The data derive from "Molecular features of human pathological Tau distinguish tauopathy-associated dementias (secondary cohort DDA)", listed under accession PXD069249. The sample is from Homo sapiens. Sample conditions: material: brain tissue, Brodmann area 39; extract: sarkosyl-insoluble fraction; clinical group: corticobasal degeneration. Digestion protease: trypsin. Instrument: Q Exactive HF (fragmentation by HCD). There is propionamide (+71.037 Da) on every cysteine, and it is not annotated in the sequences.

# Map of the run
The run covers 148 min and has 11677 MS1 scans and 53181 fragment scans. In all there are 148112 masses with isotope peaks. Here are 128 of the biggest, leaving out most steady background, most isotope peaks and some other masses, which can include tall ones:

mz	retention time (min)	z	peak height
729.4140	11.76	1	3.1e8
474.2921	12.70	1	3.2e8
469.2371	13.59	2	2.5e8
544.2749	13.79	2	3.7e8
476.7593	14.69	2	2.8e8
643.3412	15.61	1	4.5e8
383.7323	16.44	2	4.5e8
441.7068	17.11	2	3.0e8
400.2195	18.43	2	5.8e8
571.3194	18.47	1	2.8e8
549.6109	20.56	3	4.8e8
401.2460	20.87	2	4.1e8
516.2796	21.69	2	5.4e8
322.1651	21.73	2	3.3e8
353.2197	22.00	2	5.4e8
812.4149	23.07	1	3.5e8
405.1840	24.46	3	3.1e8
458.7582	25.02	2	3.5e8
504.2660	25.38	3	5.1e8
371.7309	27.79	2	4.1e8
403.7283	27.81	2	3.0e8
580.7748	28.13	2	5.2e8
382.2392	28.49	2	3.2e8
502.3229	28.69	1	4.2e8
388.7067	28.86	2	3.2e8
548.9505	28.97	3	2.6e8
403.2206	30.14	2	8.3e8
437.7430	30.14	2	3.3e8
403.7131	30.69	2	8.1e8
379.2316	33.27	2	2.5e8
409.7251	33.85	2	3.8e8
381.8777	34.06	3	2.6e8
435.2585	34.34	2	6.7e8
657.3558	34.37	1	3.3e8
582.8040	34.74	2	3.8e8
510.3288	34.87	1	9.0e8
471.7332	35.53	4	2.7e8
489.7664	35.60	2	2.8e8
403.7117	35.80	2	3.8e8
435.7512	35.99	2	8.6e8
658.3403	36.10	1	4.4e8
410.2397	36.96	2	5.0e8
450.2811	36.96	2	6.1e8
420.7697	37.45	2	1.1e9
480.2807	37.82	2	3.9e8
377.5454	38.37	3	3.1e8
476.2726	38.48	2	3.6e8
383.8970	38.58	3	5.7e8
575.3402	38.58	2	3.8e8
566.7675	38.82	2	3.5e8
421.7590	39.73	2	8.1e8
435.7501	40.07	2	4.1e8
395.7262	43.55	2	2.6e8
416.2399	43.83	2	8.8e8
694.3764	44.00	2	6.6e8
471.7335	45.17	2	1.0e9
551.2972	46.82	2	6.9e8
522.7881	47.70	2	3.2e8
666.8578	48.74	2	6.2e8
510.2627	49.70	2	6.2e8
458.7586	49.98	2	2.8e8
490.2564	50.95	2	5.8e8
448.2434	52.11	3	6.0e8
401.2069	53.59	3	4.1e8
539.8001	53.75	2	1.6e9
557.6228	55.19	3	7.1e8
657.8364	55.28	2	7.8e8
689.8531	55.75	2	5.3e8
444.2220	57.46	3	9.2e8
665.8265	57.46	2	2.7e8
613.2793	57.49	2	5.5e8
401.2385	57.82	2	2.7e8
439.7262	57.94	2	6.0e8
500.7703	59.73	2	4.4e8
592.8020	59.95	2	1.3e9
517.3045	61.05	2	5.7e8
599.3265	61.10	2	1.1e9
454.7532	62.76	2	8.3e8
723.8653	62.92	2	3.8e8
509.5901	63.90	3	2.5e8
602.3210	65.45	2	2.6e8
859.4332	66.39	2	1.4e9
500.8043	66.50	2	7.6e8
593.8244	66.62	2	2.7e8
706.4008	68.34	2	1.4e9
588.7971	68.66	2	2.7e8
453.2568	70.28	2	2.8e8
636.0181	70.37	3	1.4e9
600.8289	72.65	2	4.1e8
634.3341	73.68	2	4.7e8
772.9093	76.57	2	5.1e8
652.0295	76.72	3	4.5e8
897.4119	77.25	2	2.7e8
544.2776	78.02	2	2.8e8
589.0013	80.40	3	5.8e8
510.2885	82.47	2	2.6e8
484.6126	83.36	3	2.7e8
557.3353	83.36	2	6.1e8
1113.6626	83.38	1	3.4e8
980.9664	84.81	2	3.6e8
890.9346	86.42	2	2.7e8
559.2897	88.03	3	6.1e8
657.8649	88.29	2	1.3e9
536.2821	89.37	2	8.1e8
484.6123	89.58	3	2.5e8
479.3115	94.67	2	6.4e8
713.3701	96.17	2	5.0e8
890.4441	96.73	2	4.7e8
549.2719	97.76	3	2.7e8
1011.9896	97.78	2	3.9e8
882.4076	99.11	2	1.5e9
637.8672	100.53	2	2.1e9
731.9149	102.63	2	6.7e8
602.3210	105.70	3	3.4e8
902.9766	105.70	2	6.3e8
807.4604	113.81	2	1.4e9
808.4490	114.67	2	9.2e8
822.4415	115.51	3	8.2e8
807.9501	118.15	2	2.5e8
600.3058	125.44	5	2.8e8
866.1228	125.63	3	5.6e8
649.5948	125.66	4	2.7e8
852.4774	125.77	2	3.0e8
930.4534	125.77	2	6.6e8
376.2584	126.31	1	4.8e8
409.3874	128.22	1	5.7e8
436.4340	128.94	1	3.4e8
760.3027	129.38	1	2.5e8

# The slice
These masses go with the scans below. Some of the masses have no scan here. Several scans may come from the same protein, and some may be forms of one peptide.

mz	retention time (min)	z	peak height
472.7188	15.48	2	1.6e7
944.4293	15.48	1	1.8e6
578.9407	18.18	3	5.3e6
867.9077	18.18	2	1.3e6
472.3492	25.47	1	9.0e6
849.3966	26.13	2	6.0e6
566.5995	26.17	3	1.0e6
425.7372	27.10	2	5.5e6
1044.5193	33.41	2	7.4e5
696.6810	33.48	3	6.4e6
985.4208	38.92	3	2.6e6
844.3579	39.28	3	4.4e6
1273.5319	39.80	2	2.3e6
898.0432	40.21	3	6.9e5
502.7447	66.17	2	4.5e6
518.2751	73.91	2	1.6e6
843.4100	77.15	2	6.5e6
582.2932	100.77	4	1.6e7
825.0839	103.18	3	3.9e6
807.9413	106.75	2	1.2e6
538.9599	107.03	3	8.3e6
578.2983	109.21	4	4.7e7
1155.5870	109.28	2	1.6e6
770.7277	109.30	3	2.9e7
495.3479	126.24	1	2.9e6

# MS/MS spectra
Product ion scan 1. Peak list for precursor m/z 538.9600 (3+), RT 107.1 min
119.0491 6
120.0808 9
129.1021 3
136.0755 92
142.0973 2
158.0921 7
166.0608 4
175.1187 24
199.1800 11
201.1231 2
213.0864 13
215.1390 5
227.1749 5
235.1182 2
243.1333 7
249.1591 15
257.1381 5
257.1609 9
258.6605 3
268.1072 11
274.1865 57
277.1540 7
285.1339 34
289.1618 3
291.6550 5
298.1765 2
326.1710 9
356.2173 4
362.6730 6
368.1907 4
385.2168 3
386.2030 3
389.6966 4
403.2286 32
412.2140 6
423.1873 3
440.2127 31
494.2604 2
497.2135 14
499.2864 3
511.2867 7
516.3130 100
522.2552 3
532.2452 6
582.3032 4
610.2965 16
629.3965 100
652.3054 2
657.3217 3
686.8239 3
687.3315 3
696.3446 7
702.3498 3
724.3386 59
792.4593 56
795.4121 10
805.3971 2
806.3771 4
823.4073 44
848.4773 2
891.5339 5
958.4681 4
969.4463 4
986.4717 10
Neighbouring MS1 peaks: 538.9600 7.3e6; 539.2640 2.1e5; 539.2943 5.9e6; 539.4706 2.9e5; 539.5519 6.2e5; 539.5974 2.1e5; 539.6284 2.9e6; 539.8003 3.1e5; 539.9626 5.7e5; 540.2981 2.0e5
Ions assigned: 175.12 -> y1 +R, 274.19 -> y2 +V, 403.23 -> y3 +E, 516.31 -> y4 +I, 258.66 -> y4(2+), 629.40 -> y5 +I, 792.46 -> y6 +Y, 891.53 -> y7 +V, 285.13 -> b2 +FH, 497.21 -> b4 +PD, 610.30 -> b5 +I, 724.34 -> b6 +N, 362.67 -> b6(2+), 823.41 -> b7 +V, 986.47 -> b8 +Y, 158.09 -> y1-17, 257.16 -> y2-17, 385.22 -> y3-18, 386.20 -> y3-17, 499.29 -> y4-17, 805.40 -> b7-18, 806.38 -> b7-17, 969.45 -> b8-17, 257.14 -> a2, 582.30 -> a5, 696.34 -> a6, 795.41 -> a7, 199.18 -> int. II-28, 213.09 -> int. PD, 215.14 -> int. IE-28, 227.17 -> int. II, 235.12 -> int. HP, 243.13 -> int. IE, 249.16 -> int. YI-28, 277.15 -> int. YI, 326.17 -> int. PDI, 356.22 -> int. IIE, 440.21 -> int. PDIN, 120.08 -> imm. F, 136.08 -> imm. Y
Putative peptide: FHPDINVYIIEVR (0.99)

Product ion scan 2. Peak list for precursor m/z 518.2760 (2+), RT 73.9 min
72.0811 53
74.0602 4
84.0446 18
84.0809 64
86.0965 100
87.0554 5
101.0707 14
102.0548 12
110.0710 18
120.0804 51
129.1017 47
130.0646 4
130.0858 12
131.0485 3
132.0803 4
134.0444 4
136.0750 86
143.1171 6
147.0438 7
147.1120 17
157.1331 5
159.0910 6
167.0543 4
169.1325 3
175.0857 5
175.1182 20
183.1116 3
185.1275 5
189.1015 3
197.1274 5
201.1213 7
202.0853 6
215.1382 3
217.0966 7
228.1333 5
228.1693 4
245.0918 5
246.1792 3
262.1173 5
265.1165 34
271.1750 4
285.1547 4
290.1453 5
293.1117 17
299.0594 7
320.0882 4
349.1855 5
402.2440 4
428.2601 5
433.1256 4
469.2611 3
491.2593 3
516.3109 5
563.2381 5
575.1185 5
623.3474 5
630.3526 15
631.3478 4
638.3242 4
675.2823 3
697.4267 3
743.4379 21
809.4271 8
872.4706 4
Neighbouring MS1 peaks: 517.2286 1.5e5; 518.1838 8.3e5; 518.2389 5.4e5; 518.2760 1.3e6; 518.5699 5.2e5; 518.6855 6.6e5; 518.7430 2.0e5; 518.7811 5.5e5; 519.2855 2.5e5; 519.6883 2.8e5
Ions assigned: 175.12 -> y1 +R, 516.31 -> y4 +S[Formyl]LI, 630.35 -> y5 +N, 743.44 -> y6 +I, 872.47 -> y7 +E, 293.11 -> b2 +YE, 271.18 -> y2-17, 265.12 -> a2, 84.04 -> imm. E-18, 86.10 -> imm. L/I, 87.06 -> imm. N, 102.05 -> imm. E, 136.08 -> imm. Y
Putative peptide: YEINS[Formyl]LIR (0.75)

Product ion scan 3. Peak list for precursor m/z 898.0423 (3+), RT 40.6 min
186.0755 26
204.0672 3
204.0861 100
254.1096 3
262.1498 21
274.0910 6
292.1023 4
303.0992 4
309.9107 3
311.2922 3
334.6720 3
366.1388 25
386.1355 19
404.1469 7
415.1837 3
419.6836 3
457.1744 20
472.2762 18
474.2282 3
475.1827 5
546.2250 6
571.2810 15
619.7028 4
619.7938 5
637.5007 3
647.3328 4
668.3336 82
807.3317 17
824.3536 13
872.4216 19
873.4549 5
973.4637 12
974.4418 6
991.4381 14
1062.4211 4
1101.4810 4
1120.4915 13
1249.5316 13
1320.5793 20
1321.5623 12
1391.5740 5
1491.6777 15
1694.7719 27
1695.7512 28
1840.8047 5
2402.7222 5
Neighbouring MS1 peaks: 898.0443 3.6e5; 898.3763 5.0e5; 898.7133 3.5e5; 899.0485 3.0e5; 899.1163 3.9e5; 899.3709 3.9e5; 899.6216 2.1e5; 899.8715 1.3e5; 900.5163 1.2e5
Ions assigned: 262.15 -> y2 +SR, 474.23 -> y4 +PD, 571.28 -> y5 +P, 668.33 -> y6 +P, 334.67 -> y6(2+), 872.42 -> y8 +GF, 973.46 -> y9 +T, 824.35 -> b7, 807.33 -> b7-17, 186.08 -> HexNAc-H2O, 204.09 -> HexNAc, 366.14 -> HexHexNAc, 1491.68 -> Y0, 1694.77 -> Y1, 1840.80 -> Y1+Fuc
Putative peptide: FENQTGFPPPDSR with an N-glycan of about 1200 Da, composition not settled (0.90)

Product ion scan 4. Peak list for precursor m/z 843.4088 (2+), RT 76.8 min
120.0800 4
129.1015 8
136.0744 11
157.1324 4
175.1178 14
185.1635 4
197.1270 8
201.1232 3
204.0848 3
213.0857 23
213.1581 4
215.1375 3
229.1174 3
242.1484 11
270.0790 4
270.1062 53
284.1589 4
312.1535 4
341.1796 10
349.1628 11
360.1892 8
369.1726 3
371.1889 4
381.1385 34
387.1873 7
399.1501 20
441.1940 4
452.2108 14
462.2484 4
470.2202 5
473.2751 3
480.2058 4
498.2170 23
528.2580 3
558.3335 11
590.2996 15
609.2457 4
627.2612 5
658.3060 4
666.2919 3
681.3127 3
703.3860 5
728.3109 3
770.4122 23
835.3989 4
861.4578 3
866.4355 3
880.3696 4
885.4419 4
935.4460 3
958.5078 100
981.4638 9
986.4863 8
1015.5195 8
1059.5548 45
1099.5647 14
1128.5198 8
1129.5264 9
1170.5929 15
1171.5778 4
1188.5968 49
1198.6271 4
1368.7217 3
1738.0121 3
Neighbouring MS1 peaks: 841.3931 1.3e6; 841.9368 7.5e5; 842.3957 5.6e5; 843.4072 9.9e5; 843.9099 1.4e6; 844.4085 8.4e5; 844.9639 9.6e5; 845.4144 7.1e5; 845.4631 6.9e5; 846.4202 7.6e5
Ions assigned: 175.12 -> y1 +R, 349.16 -> y2 +C, 462.25 -> y3 +I, 590.30 -> y4 +Q, 703.39 -> y5 +I, 861.46 -> y7 +SA, 958.51 -> y8 +P, 1059.55 -> y9 +T, 1188.60 -> y10 +E, 399.15 -> b4, 498.22 -> b5 +V, 627.26 -> b6 +E, 728.31 -> b7 +T, 1170.59 -> y10-18, 1171.58 -> y10-17, 381.14 -> b4-18, 480.21 -> b5-18, 609.25 -> b6-18, 470.22 -> a5, 201.12 -> int. VE-28, 213.09 -> int. PD, 229.12 -> int. VE, 242.15 -> int. IQ, 270.11 -> int. GPD, 312.15 -> int. PDV, 369.17 -> int. GPDV, 441.19 -> int. PDVE
Putative peptide: [Acetyl]-SGPDVETPSAIQICR (0.99)

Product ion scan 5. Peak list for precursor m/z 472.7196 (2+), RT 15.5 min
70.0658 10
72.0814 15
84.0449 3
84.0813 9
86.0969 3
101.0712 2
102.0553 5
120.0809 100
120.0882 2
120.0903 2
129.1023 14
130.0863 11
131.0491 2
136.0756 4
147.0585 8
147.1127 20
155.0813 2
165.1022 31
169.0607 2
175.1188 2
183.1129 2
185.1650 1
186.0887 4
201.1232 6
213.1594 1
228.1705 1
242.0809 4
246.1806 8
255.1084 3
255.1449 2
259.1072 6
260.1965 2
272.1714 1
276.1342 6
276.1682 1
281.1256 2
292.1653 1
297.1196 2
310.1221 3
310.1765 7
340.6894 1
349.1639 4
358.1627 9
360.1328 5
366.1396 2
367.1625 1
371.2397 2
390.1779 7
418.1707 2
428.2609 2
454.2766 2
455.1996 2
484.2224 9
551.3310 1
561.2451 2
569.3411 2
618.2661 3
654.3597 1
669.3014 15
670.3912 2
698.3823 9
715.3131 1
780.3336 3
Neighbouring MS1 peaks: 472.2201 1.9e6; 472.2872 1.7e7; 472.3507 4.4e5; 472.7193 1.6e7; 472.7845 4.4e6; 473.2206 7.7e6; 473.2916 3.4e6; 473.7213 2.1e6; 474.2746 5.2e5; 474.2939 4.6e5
Ions assigned: 147.11 -> y1 +K, 310.18 -> y2 +Y, 484.22 -> y3 +C, 669.30 -> y5 +GQ, 276.13 -> b2 +FQ, 129.10 -> y1-18, 130.09 -> y1-17, 292.17 -> y2-18, 780.33 -> y6-17, 259.11 -> b2-17, 186.09 -> int. QG, 360.13 -> int. GQC, 84.04 -> imm. Q-17, 84.08 -> imm. K-17, 101.07 -> imm. Q, 120.08 -> imm. F, 136.08 -> imm. Y
Putative peptide: FQGQCYK (0.95)

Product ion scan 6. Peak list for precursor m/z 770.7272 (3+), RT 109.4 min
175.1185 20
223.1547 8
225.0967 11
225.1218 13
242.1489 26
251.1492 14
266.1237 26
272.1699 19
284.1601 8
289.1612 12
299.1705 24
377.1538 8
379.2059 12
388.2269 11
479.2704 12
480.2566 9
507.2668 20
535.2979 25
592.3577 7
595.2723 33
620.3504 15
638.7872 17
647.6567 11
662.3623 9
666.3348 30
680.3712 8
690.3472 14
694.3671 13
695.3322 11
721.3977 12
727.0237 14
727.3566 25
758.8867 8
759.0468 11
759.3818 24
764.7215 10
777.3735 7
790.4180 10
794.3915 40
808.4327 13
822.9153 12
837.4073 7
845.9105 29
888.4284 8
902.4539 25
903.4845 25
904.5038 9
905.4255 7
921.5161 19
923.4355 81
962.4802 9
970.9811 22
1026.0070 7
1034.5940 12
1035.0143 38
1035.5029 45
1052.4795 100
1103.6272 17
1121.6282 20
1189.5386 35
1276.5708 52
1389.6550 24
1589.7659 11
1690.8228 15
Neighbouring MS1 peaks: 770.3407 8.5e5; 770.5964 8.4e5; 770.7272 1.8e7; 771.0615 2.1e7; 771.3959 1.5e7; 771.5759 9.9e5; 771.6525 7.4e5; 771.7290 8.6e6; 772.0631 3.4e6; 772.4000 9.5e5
Ions assigned: 175.12 -> y1 +R, 289.16 -> y2 +N, 388.23 -> y3 +V, 535.30 -> y4 +F, 666.33 -> y5 +M, 794.39 -> y6 +Q, 923.44 -> y7 +E, 1052.48 -> y8 +E, 1189.54 -> y9 +H, 595.27 -> y9(2+), 1276.57 -> y10 +S, 638.79 -> y10(2+), 1389.66 -> y11 +L, 695.33 -> y11(2+), 1589.77 -> y13 +SI, 1690.82 -> y14 +T, 845.91 -> y14(2+), 902.45 -> y15(2+) +L, 970.98 -> y16(2+) +H, 1035.01 -> y18(2+) +GA, 690.35 -> y18(3+), 242.15 -> b2 +LQ, 299.17 -> b3 +G, 507.27 -> b5 +AH, 620.35 -> b6 +L, 721.40 -> b7 +T, 808.43 -> b8 +S, 921.52 -> b9 +I, 1034.59 -> b10 +L, 1121.63 -> b11 +S, 694.37 -> b13(2+) +HE, 758.89 -> b14(2+) +E, 822.92 -> b15(2+) +Q, 888.43 -> b16(2+) +M, 777.37 -> y6-17, 905.43 -> y7-18, 837.41 -> y14-17(2+), 962.48 -> y16-17(2+), 1026.01 -> y18-18(2+), 225.12 -> b2-17, 790.42 -> b8-18, 1103.63 -> b11-18, 479.27 -> a5, 592.36 -> a6, 764.72 -> precursor-18(3+), 223.15 -> int. HL-28, 225.10 -> int. SH, 251.15 -> int. HL, 266.12 -> int. GAH, 379.21 -> int. GAHL
Putative peptide: LQGAHLTSILSHEEQMFVNR (0.99)

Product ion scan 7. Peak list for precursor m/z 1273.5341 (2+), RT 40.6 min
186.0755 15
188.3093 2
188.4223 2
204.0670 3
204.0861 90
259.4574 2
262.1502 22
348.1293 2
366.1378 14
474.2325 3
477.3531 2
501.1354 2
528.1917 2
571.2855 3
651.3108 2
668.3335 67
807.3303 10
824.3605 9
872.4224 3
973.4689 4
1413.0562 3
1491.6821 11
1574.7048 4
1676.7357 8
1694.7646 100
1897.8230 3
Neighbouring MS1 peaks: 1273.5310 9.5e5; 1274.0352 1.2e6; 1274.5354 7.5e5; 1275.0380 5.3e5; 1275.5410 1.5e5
Ions assigned: 262.15 -> y2 +SR, 474.23 -> y4 +PD, 571.29 -> y5 +P, 668.33 -> y6 +P, 872.42 -> y8 +GF, 973.47 -> y9 +T, 824.36 -> b7, 651.31 -> y6-17, 807.33 -> b7-17, 186.08 -> HexNAc-H2O, 204.09 -> HexNAc, 366.14 -> HexHexNAc, 528.19 -> Hex2HexNAc, 1491.68 -> Y0, 1694.76 -> Y1, 1897.82 -> Y2
Putative peptide: FEN[Glycan:HexNAc2Hex4]QTGFPPPDSR (0.90)

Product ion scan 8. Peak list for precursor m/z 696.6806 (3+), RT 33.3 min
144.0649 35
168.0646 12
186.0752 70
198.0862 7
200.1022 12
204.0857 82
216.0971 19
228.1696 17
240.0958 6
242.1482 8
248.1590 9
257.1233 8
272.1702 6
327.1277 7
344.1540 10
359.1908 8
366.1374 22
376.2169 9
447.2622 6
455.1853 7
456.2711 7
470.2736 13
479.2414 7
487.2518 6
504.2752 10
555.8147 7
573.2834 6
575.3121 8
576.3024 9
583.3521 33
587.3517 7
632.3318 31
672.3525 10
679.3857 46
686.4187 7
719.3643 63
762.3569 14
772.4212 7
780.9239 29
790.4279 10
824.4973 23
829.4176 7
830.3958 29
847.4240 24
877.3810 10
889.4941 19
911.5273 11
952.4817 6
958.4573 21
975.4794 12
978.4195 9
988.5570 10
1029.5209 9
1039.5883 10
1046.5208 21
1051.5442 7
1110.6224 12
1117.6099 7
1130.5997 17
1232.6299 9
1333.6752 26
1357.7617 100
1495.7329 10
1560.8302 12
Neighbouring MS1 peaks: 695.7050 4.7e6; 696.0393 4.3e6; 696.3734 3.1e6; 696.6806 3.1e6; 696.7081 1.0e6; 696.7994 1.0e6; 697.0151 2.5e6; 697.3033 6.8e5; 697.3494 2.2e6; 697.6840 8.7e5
Ions assigned: 272.17 -> y2 +PR, 587.35 -> y5 +TLT, 686.42 -> y6 +V, 1130.60 -> y10, 228.17 -> b2 +VK, 573.28 -> b5 +TDE, 672.35 -> b6 +V, 144.06 -> HexNAc fragment, 168.06 -> HexNAc-2H2O, 186.08 -> HexNAc-H2O, 204.09 -> HexNAc, 366.14 -> HexHexNAc, 679.39 -> Y0(2+), 780.92 -> Y1(2+), 1357.76 -> Y0, 1560.83 -> Y1
Putative peptide: VKTDEVVTLTPR, carrying O-linked sugar of composition HexNAc2Hex2 (+730.264 Da) at an undetermined site (0.90)

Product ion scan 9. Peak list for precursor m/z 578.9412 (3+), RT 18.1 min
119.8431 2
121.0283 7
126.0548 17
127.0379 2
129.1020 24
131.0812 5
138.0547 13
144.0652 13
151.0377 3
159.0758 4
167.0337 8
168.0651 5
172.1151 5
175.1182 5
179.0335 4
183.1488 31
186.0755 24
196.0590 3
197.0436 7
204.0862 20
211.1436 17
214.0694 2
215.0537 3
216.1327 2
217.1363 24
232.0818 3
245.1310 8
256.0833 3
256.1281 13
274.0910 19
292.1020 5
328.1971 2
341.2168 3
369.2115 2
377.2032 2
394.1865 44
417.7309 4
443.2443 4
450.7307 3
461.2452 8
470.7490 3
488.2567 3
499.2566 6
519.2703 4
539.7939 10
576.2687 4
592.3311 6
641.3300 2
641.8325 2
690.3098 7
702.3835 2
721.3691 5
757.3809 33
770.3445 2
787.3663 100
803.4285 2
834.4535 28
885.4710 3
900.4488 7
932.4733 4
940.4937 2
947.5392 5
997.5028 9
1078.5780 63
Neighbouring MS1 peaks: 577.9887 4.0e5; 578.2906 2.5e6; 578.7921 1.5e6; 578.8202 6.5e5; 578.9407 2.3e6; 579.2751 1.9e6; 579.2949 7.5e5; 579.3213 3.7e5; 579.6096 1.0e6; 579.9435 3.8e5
Ions assigned: 377.20 -> y3 +TEK, 592.33 -> y5 +SK, 721.37 -> y6 +E, 834.45 -> y7 +L, 417.73 -> y7(2+), 947.54 -> y8 +I, 245.13 -> b2 +MI, 702.38 -> b6, 803.43 -> b7 +T, 932.47 -> b8 +E, 129.10 -> y1-18, 217.14 -> a2, 138.05 -> HexNAc fragment, 144.07 -> HexNAc fragment, 168.07 -> HexNAc-2H2O, 186.08 -> HexNAc-H2O, 204.09 -> HexNAc, 274.09 -> NeuAc-H2O, 292.10 -> NeuAc, 539.79 -> Y0(2+), 641.33 -> Y1(2+), 1078.58 -> Y0, 641.83 -> Y1(2+) isotope
Putative peptide: MILESKTEK with O-linked sugar of composition HexNAc1Hex1NeuAc1 (+656.228 Da); the site is not settled (0.90)

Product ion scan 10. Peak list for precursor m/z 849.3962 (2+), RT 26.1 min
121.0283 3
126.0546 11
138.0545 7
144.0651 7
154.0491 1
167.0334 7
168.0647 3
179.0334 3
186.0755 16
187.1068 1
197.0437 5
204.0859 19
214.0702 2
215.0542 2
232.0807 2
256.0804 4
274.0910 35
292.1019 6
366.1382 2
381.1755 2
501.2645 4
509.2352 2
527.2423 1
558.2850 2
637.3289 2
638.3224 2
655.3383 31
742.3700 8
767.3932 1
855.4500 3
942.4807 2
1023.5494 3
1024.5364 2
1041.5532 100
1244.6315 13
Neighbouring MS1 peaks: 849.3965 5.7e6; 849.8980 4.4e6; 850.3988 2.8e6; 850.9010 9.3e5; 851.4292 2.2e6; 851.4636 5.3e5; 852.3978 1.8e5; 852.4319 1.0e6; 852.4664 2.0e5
Ions assigned: 501.26 -> y4, 558.29 -> y5 +G, 655.34 -> y6 +P, 742.37 -> y7 +S, 855.45 -> y8 +L, 942.48 -> y9 +S, 187.11 -> b2 +VS, 767.39 -> b8, 637.33 -> y6-18, 138.05 -> HexNAc fragment, 144.07 -> HexNAc fragment, 168.06 -> HexNAc-2H2O, 186.08 -> HexNAc-H2O, 204.09 -> HexNAc, 274.09 -> NeuAc-H2O, 292.10 -> NeuAc, 366.14 -> HexHexNAc, 1041.55 -> Y0, 1244.63 -> Y1, 381.18 -> int. PGPE, 509.24 -> int. PGPEQ
Putative peptide: VSLSPGPEQK with O-linked sugar of composition HexNAc1Hex1NeuAc1 (+656.228 Da); the site is not settled (0.90)

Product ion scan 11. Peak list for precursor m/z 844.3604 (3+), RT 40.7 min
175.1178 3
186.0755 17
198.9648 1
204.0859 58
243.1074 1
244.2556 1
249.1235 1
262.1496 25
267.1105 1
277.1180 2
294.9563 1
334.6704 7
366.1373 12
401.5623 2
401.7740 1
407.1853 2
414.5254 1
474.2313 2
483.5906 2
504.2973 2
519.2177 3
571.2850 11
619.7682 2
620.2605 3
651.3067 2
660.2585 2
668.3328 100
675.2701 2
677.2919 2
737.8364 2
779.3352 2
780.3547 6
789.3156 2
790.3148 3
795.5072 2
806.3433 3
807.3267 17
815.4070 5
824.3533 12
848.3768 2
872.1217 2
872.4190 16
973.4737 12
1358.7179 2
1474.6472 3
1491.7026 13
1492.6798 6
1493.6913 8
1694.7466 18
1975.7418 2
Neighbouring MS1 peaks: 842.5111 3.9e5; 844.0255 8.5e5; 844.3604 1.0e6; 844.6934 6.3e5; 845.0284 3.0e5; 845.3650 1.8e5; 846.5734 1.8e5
Ions assigned: 175.12 -> y1 +R, 262.15 -> y2 +S, 474.23 -> y4 +PD, 571.29 -> y5 +P, 668.33 -> y6 +P, 334.67 -> y6(2+), 815.41 -> y7 +F, 872.42 -> y8 +G, 973.47 -> y9 +T, 277.12 -> b2 +FE, 519.22 -> b4 +NQ, 620.26 -> b5 +T, 677.29 -> b6 +G, 824.35 -> b7 +F, 651.31 -> y6-17, 660.26 -> b6-17, 806.34 -> b7-18, 807.33 -> b7-17, 249.12 -> a2, 186.08 -> HexNAc-H2O, 204.09 -> HexNAc, 366.14 -> HexHexNAc, 1491.70 -> Y0, 1694.75 -> Y1, 243.11 -> int. NQ
Putative peptide: FENQTGFPPPDSR, glycosylated (about 1038 Da of glycan, composition uncertain), taking the precursor as the M+1 isotope peak (0.90)

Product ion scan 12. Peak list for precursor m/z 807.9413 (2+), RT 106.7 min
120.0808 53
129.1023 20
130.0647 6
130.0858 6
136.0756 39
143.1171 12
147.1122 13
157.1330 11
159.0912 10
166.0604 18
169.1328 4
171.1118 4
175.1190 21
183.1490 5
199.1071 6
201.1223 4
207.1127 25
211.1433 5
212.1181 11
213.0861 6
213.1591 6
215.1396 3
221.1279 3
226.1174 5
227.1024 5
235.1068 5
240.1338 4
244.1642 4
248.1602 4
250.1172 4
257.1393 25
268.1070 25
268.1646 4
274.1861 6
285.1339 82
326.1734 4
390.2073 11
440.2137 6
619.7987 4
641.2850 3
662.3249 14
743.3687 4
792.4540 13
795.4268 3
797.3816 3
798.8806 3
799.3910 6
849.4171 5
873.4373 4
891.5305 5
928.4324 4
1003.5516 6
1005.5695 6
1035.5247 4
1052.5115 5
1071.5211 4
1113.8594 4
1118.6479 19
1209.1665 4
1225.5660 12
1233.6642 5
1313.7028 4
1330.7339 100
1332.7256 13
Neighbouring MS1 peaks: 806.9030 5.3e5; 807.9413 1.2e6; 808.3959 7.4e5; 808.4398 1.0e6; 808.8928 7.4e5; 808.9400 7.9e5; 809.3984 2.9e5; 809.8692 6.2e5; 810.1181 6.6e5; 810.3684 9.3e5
Same neutral mass as scan 1, in a different charge state and at about the same time. The peaks in common include that scan's b2, y1, y2, y6 and y7.
Ions assigned: 175.12 -> y1 +R, 274.19 -> y2 +V, 792.45 -> y6, 891.53 -> y7 +V, 1005.57 -> y8 +N, 1118.65 -> y9 +I, 1233.66 -> y10 +D, 1330.73 -> y11 +P, 285.13 -> b2 +FH, 1313.70 -> y11-17, 257.14 -> a2, 213.09 -> int. PD, 440.21 -> int. PDIN, 120.08 -> imm. F, 136.08 -> imm. Y
Putative peptide: FHPDINVYIIEVR (0.90)

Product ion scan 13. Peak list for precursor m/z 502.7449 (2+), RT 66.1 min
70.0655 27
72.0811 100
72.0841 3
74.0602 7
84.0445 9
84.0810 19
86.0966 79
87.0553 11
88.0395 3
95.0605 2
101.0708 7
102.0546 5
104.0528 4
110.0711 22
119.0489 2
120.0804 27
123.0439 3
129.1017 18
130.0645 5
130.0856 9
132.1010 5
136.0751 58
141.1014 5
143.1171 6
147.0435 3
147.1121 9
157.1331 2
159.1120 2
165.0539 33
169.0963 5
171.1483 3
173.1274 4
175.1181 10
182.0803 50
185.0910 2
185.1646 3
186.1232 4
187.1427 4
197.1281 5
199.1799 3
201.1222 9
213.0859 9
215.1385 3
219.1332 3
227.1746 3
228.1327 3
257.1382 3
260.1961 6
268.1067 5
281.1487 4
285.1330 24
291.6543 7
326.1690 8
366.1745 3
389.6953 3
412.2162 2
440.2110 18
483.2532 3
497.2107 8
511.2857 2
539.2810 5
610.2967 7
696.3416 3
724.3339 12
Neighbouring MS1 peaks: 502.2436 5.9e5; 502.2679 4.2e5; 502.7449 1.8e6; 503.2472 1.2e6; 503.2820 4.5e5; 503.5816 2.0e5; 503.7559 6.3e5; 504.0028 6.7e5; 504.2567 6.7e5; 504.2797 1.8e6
Relative to scan 1, this peptide measures about 610.38 Da lighter. The peaks in common include that scan's b2, b4, b5 and b6. Shifted by that mass: that scan's y6 to 182.08 (y1 here), y7 to 281.15 (y2 here).
Ions assigned: 182.08 -> y1 +Y, 281.15 -> y2 +V, 285.13 -> b2 +FH, 497.21 -> b4 +PD, 610.30 -> b5 +I, 724.33 -> b6 +N, 257.14 -> a2, 696.34 -> a6, 185.09 -> int. PD-28, 213.09 -> int. PD, 228.13 -> int. IN, 326.17 -> int. PDI, 440.21 -> int. PDIN, 539.28 -> int. PDINV, 70.07 -> imm. P, 72.08 -> imm. V, 86.10 -> imm. L/I, 87.06 -> imm. N, 88.04 -> imm. D, 110.07 -> imm. H, 120.08 -> imm. F, 136.08 -> imm. Y
Putative peptide: FHPDINVY (0.95)

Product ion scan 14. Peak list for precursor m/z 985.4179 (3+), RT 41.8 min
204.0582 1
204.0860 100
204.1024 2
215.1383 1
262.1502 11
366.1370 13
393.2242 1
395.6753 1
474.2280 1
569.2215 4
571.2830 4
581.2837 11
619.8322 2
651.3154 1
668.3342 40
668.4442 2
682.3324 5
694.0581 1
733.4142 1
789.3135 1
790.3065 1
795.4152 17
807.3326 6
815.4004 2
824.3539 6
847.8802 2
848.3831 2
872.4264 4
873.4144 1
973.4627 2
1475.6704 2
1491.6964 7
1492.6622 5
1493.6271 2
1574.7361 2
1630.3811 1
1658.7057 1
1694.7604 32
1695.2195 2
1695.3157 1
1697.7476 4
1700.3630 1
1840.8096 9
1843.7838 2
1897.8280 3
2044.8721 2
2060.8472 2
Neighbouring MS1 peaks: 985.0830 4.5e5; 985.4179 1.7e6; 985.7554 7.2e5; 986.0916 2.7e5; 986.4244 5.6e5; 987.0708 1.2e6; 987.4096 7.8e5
Ions assigned: 262.15 -> y2 +SR, 474.23 -> y4 +PD, 571.28 -> y5 +P, 668.33 -> y6 +P, 815.40 -> y7 +F, 872.43 -> y8 +G, 973.46 -> y9 +T, 824.35 -> b7, 651.32 -> y6-17, 807.33 -> b7-17, 204.09 -> HexNAc, 366.14 -> HexHexNAc, 847.88 -> Y1(2+), 1491.70 -> Y0, 1694.76 -> Y1, 1897.83 -> Y2, 848.38 -> Y1(2+) isotope
Putative peptide: FENQTGFPPPDSR with an N-glycan of about 1461 Da, composition not settled, taking the precursor as the M+2 isotope peak (0.90)

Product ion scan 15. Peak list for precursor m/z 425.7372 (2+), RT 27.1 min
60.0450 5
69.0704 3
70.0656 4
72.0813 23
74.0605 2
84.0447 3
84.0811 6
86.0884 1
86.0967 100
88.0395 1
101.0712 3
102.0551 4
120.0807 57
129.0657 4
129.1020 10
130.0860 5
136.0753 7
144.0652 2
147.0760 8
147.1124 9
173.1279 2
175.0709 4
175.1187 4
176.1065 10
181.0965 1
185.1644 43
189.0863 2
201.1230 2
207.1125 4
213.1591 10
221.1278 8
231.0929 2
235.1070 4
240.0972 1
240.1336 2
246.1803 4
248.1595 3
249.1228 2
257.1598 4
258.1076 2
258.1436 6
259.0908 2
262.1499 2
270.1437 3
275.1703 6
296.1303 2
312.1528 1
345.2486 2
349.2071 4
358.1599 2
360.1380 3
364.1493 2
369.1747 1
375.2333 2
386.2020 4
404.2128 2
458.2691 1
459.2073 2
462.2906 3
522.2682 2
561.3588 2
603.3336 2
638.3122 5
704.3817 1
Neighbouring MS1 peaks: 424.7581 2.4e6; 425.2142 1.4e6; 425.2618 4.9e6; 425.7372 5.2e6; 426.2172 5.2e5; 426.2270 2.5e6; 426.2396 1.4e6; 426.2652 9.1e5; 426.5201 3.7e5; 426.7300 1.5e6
Ions assigned: none made
Putative peptide: no peptide assigned

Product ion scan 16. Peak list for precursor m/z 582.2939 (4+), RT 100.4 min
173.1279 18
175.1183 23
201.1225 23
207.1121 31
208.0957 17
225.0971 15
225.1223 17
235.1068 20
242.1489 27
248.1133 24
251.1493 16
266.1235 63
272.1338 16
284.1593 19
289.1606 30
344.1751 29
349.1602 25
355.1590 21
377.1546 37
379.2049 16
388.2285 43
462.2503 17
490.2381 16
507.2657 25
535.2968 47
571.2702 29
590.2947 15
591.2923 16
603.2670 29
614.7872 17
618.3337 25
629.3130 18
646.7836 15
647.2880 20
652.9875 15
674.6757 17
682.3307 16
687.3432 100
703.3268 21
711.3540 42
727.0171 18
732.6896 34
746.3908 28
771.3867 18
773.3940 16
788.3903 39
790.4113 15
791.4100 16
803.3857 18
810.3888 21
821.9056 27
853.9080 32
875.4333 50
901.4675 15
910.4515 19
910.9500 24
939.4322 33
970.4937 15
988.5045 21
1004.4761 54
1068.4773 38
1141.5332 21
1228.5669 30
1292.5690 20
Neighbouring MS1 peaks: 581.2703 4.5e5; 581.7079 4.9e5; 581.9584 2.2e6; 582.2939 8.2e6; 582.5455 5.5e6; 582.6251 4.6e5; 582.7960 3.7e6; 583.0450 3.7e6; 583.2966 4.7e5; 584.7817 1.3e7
Against scan 6, this peptide measures about 15.99 Da heavier. Shared peaks include that scan's b2, b5, y1, y2, y3 and y4. Moved by the same mass, divided by the ion's charge: that scan's y5 to 682.33, y6 to 810.39, y7 to 939.43, y8 to 1068.48, y9(2+) to 603.27.
Ions assigned: 175.12 -> y1 +R, 289.16 -> y2 +N, 388.23 -> y3 +V, 535.30 -> y4 +F, 682.33 -> y5 +M[Oxidation], 810.39 -> y6 +Q, 939.43 -> y7 +E, 1068.48 -> y8 +E, 603.27 -> y9(2+) +H, 1292.57 -> y10 +S, 646.78 -> y10(2+), 703.33 -> y11(2+) +L, 803.39 -> y13(2+) +SI, 853.91 -> y14(2+) +T, 910.45 -> y15(2+) +L, 652.99 -> y16(3+) +H, 242.15 -> b2 +LQ, 507.27 -> b5 +GAH, 272.13 -> y2-17, 618.33 -> y5-64, 746.39 -> y6-64, 875.43 -> y7-64, 1004.48 -> y8-64, 1141.53 -> y9-64, 571.27 -> y9-64(2+), 1228.57 -> y10-64, 614.79 -> y10-64(2+), 771.39 -> y13-64(2+), 821.91 -> y14-64(2+), 225.12 -> b2-17, 490.24 -> b5-17, 790.41 -> b8-18, 266.12 -> int. GAH, 379.20 -> int. GAHL, 647.29 -> y10(2+) isotope, 910.95 -> y15(2+) isotope
Putative peptide: LQGAHLTSILSHEEQM[Oxidation]FVNR (0.99)

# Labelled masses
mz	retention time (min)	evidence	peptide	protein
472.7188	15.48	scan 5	FQGQCYK	VCAN
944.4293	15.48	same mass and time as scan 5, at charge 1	FQGQCYK	VCAN
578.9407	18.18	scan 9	MILESKTEK + O-linked sugar of composition HexNAc1Hex1NeuAc1 (+656.228 Da) (site open)	VCAN
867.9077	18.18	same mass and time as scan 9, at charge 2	MILESKTEK and O-linked sugar of composition HexNAc1Hex1NeuAc1 (+656.228 Da), position not fixed by the fragments	VCAN
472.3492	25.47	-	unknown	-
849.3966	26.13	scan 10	VSLSPGPEQK with O-linked sugar of composition HexNAc1Hex1NeuAc1 (+656.228 Da) (unlocalised)	VCAN
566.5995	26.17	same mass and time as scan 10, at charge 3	VSLSPGPEQK with O-linked sugar of composition HexNAc1Hex1NeuAc1 (+656.228 Da) (unlocalised)	VCAN
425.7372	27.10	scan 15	unknown	-
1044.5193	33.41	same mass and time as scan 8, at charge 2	VKTDEVVTLTPR with O-linked sugar of composition HexNAc2Hex2 (+730.264 Da) (unlocalised)	VCAN
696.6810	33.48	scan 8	VKTDEVVTLTPR with O-linked sugar of composition HexNAc2Hex2 (+730.264 Da); the site is not settled	VCAN
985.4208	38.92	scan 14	FENQTGFPPPDSR with an N-glycan of about 1461 Da, composition not settled, taking the precursor as the M+2 isotope peak	VCAN
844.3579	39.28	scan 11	FENQTGFPPPDSR, glycosylated (about 1038 Da of glycan, composition uncertain), taking the precursor as the M+1 isotope peak	VCAN
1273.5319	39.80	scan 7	FEN[Glycan:HexNAc2Hex4]QTGFPPPDSR	VCAN
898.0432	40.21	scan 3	FENQTGFPPPDSR, glycosylated (about 1200 Da of glycan, composition uncertain)	VCAN
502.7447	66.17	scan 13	FHPDINVY	VCAN
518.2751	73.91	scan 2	YEINS[Formyl]LIR (uncertain)	VCAN, if the peptide is right
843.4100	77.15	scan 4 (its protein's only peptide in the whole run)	[Acetyl]-SGPDVETPSAIQICR	ACOT7 (or a close relative) (rests on one peptide)
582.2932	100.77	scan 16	LQGAHLTSILSHEEQM[Oxidation]FVNR	VCAN
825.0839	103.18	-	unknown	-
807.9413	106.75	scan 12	FHPDINVYIIEVR	VCAN
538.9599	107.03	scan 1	FHPDINVYIIEVR	VCAN
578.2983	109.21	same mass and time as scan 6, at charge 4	LQGAHLTSILSHEEQMFVNR	VCAN
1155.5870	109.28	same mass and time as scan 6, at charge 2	LQGAHLTSILSHEEQMFVNR	VCAN
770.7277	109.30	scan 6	LQGAHLTSILSHEEQMFVNR	VCAN
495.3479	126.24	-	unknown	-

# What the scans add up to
- Scans 1, 3, 5, 6, 7, 8, 9, 10, 11, 12, 13, 14 and 16: 8 peptides of Versican core protein (VCAN, P13611). These scans cover residues 328-340, 525-533, 1114-1125, 1130-1139, 1318-1330, 3176-3182 and 3199-3218 of its 3396 residues. Scan 2 may belong here too.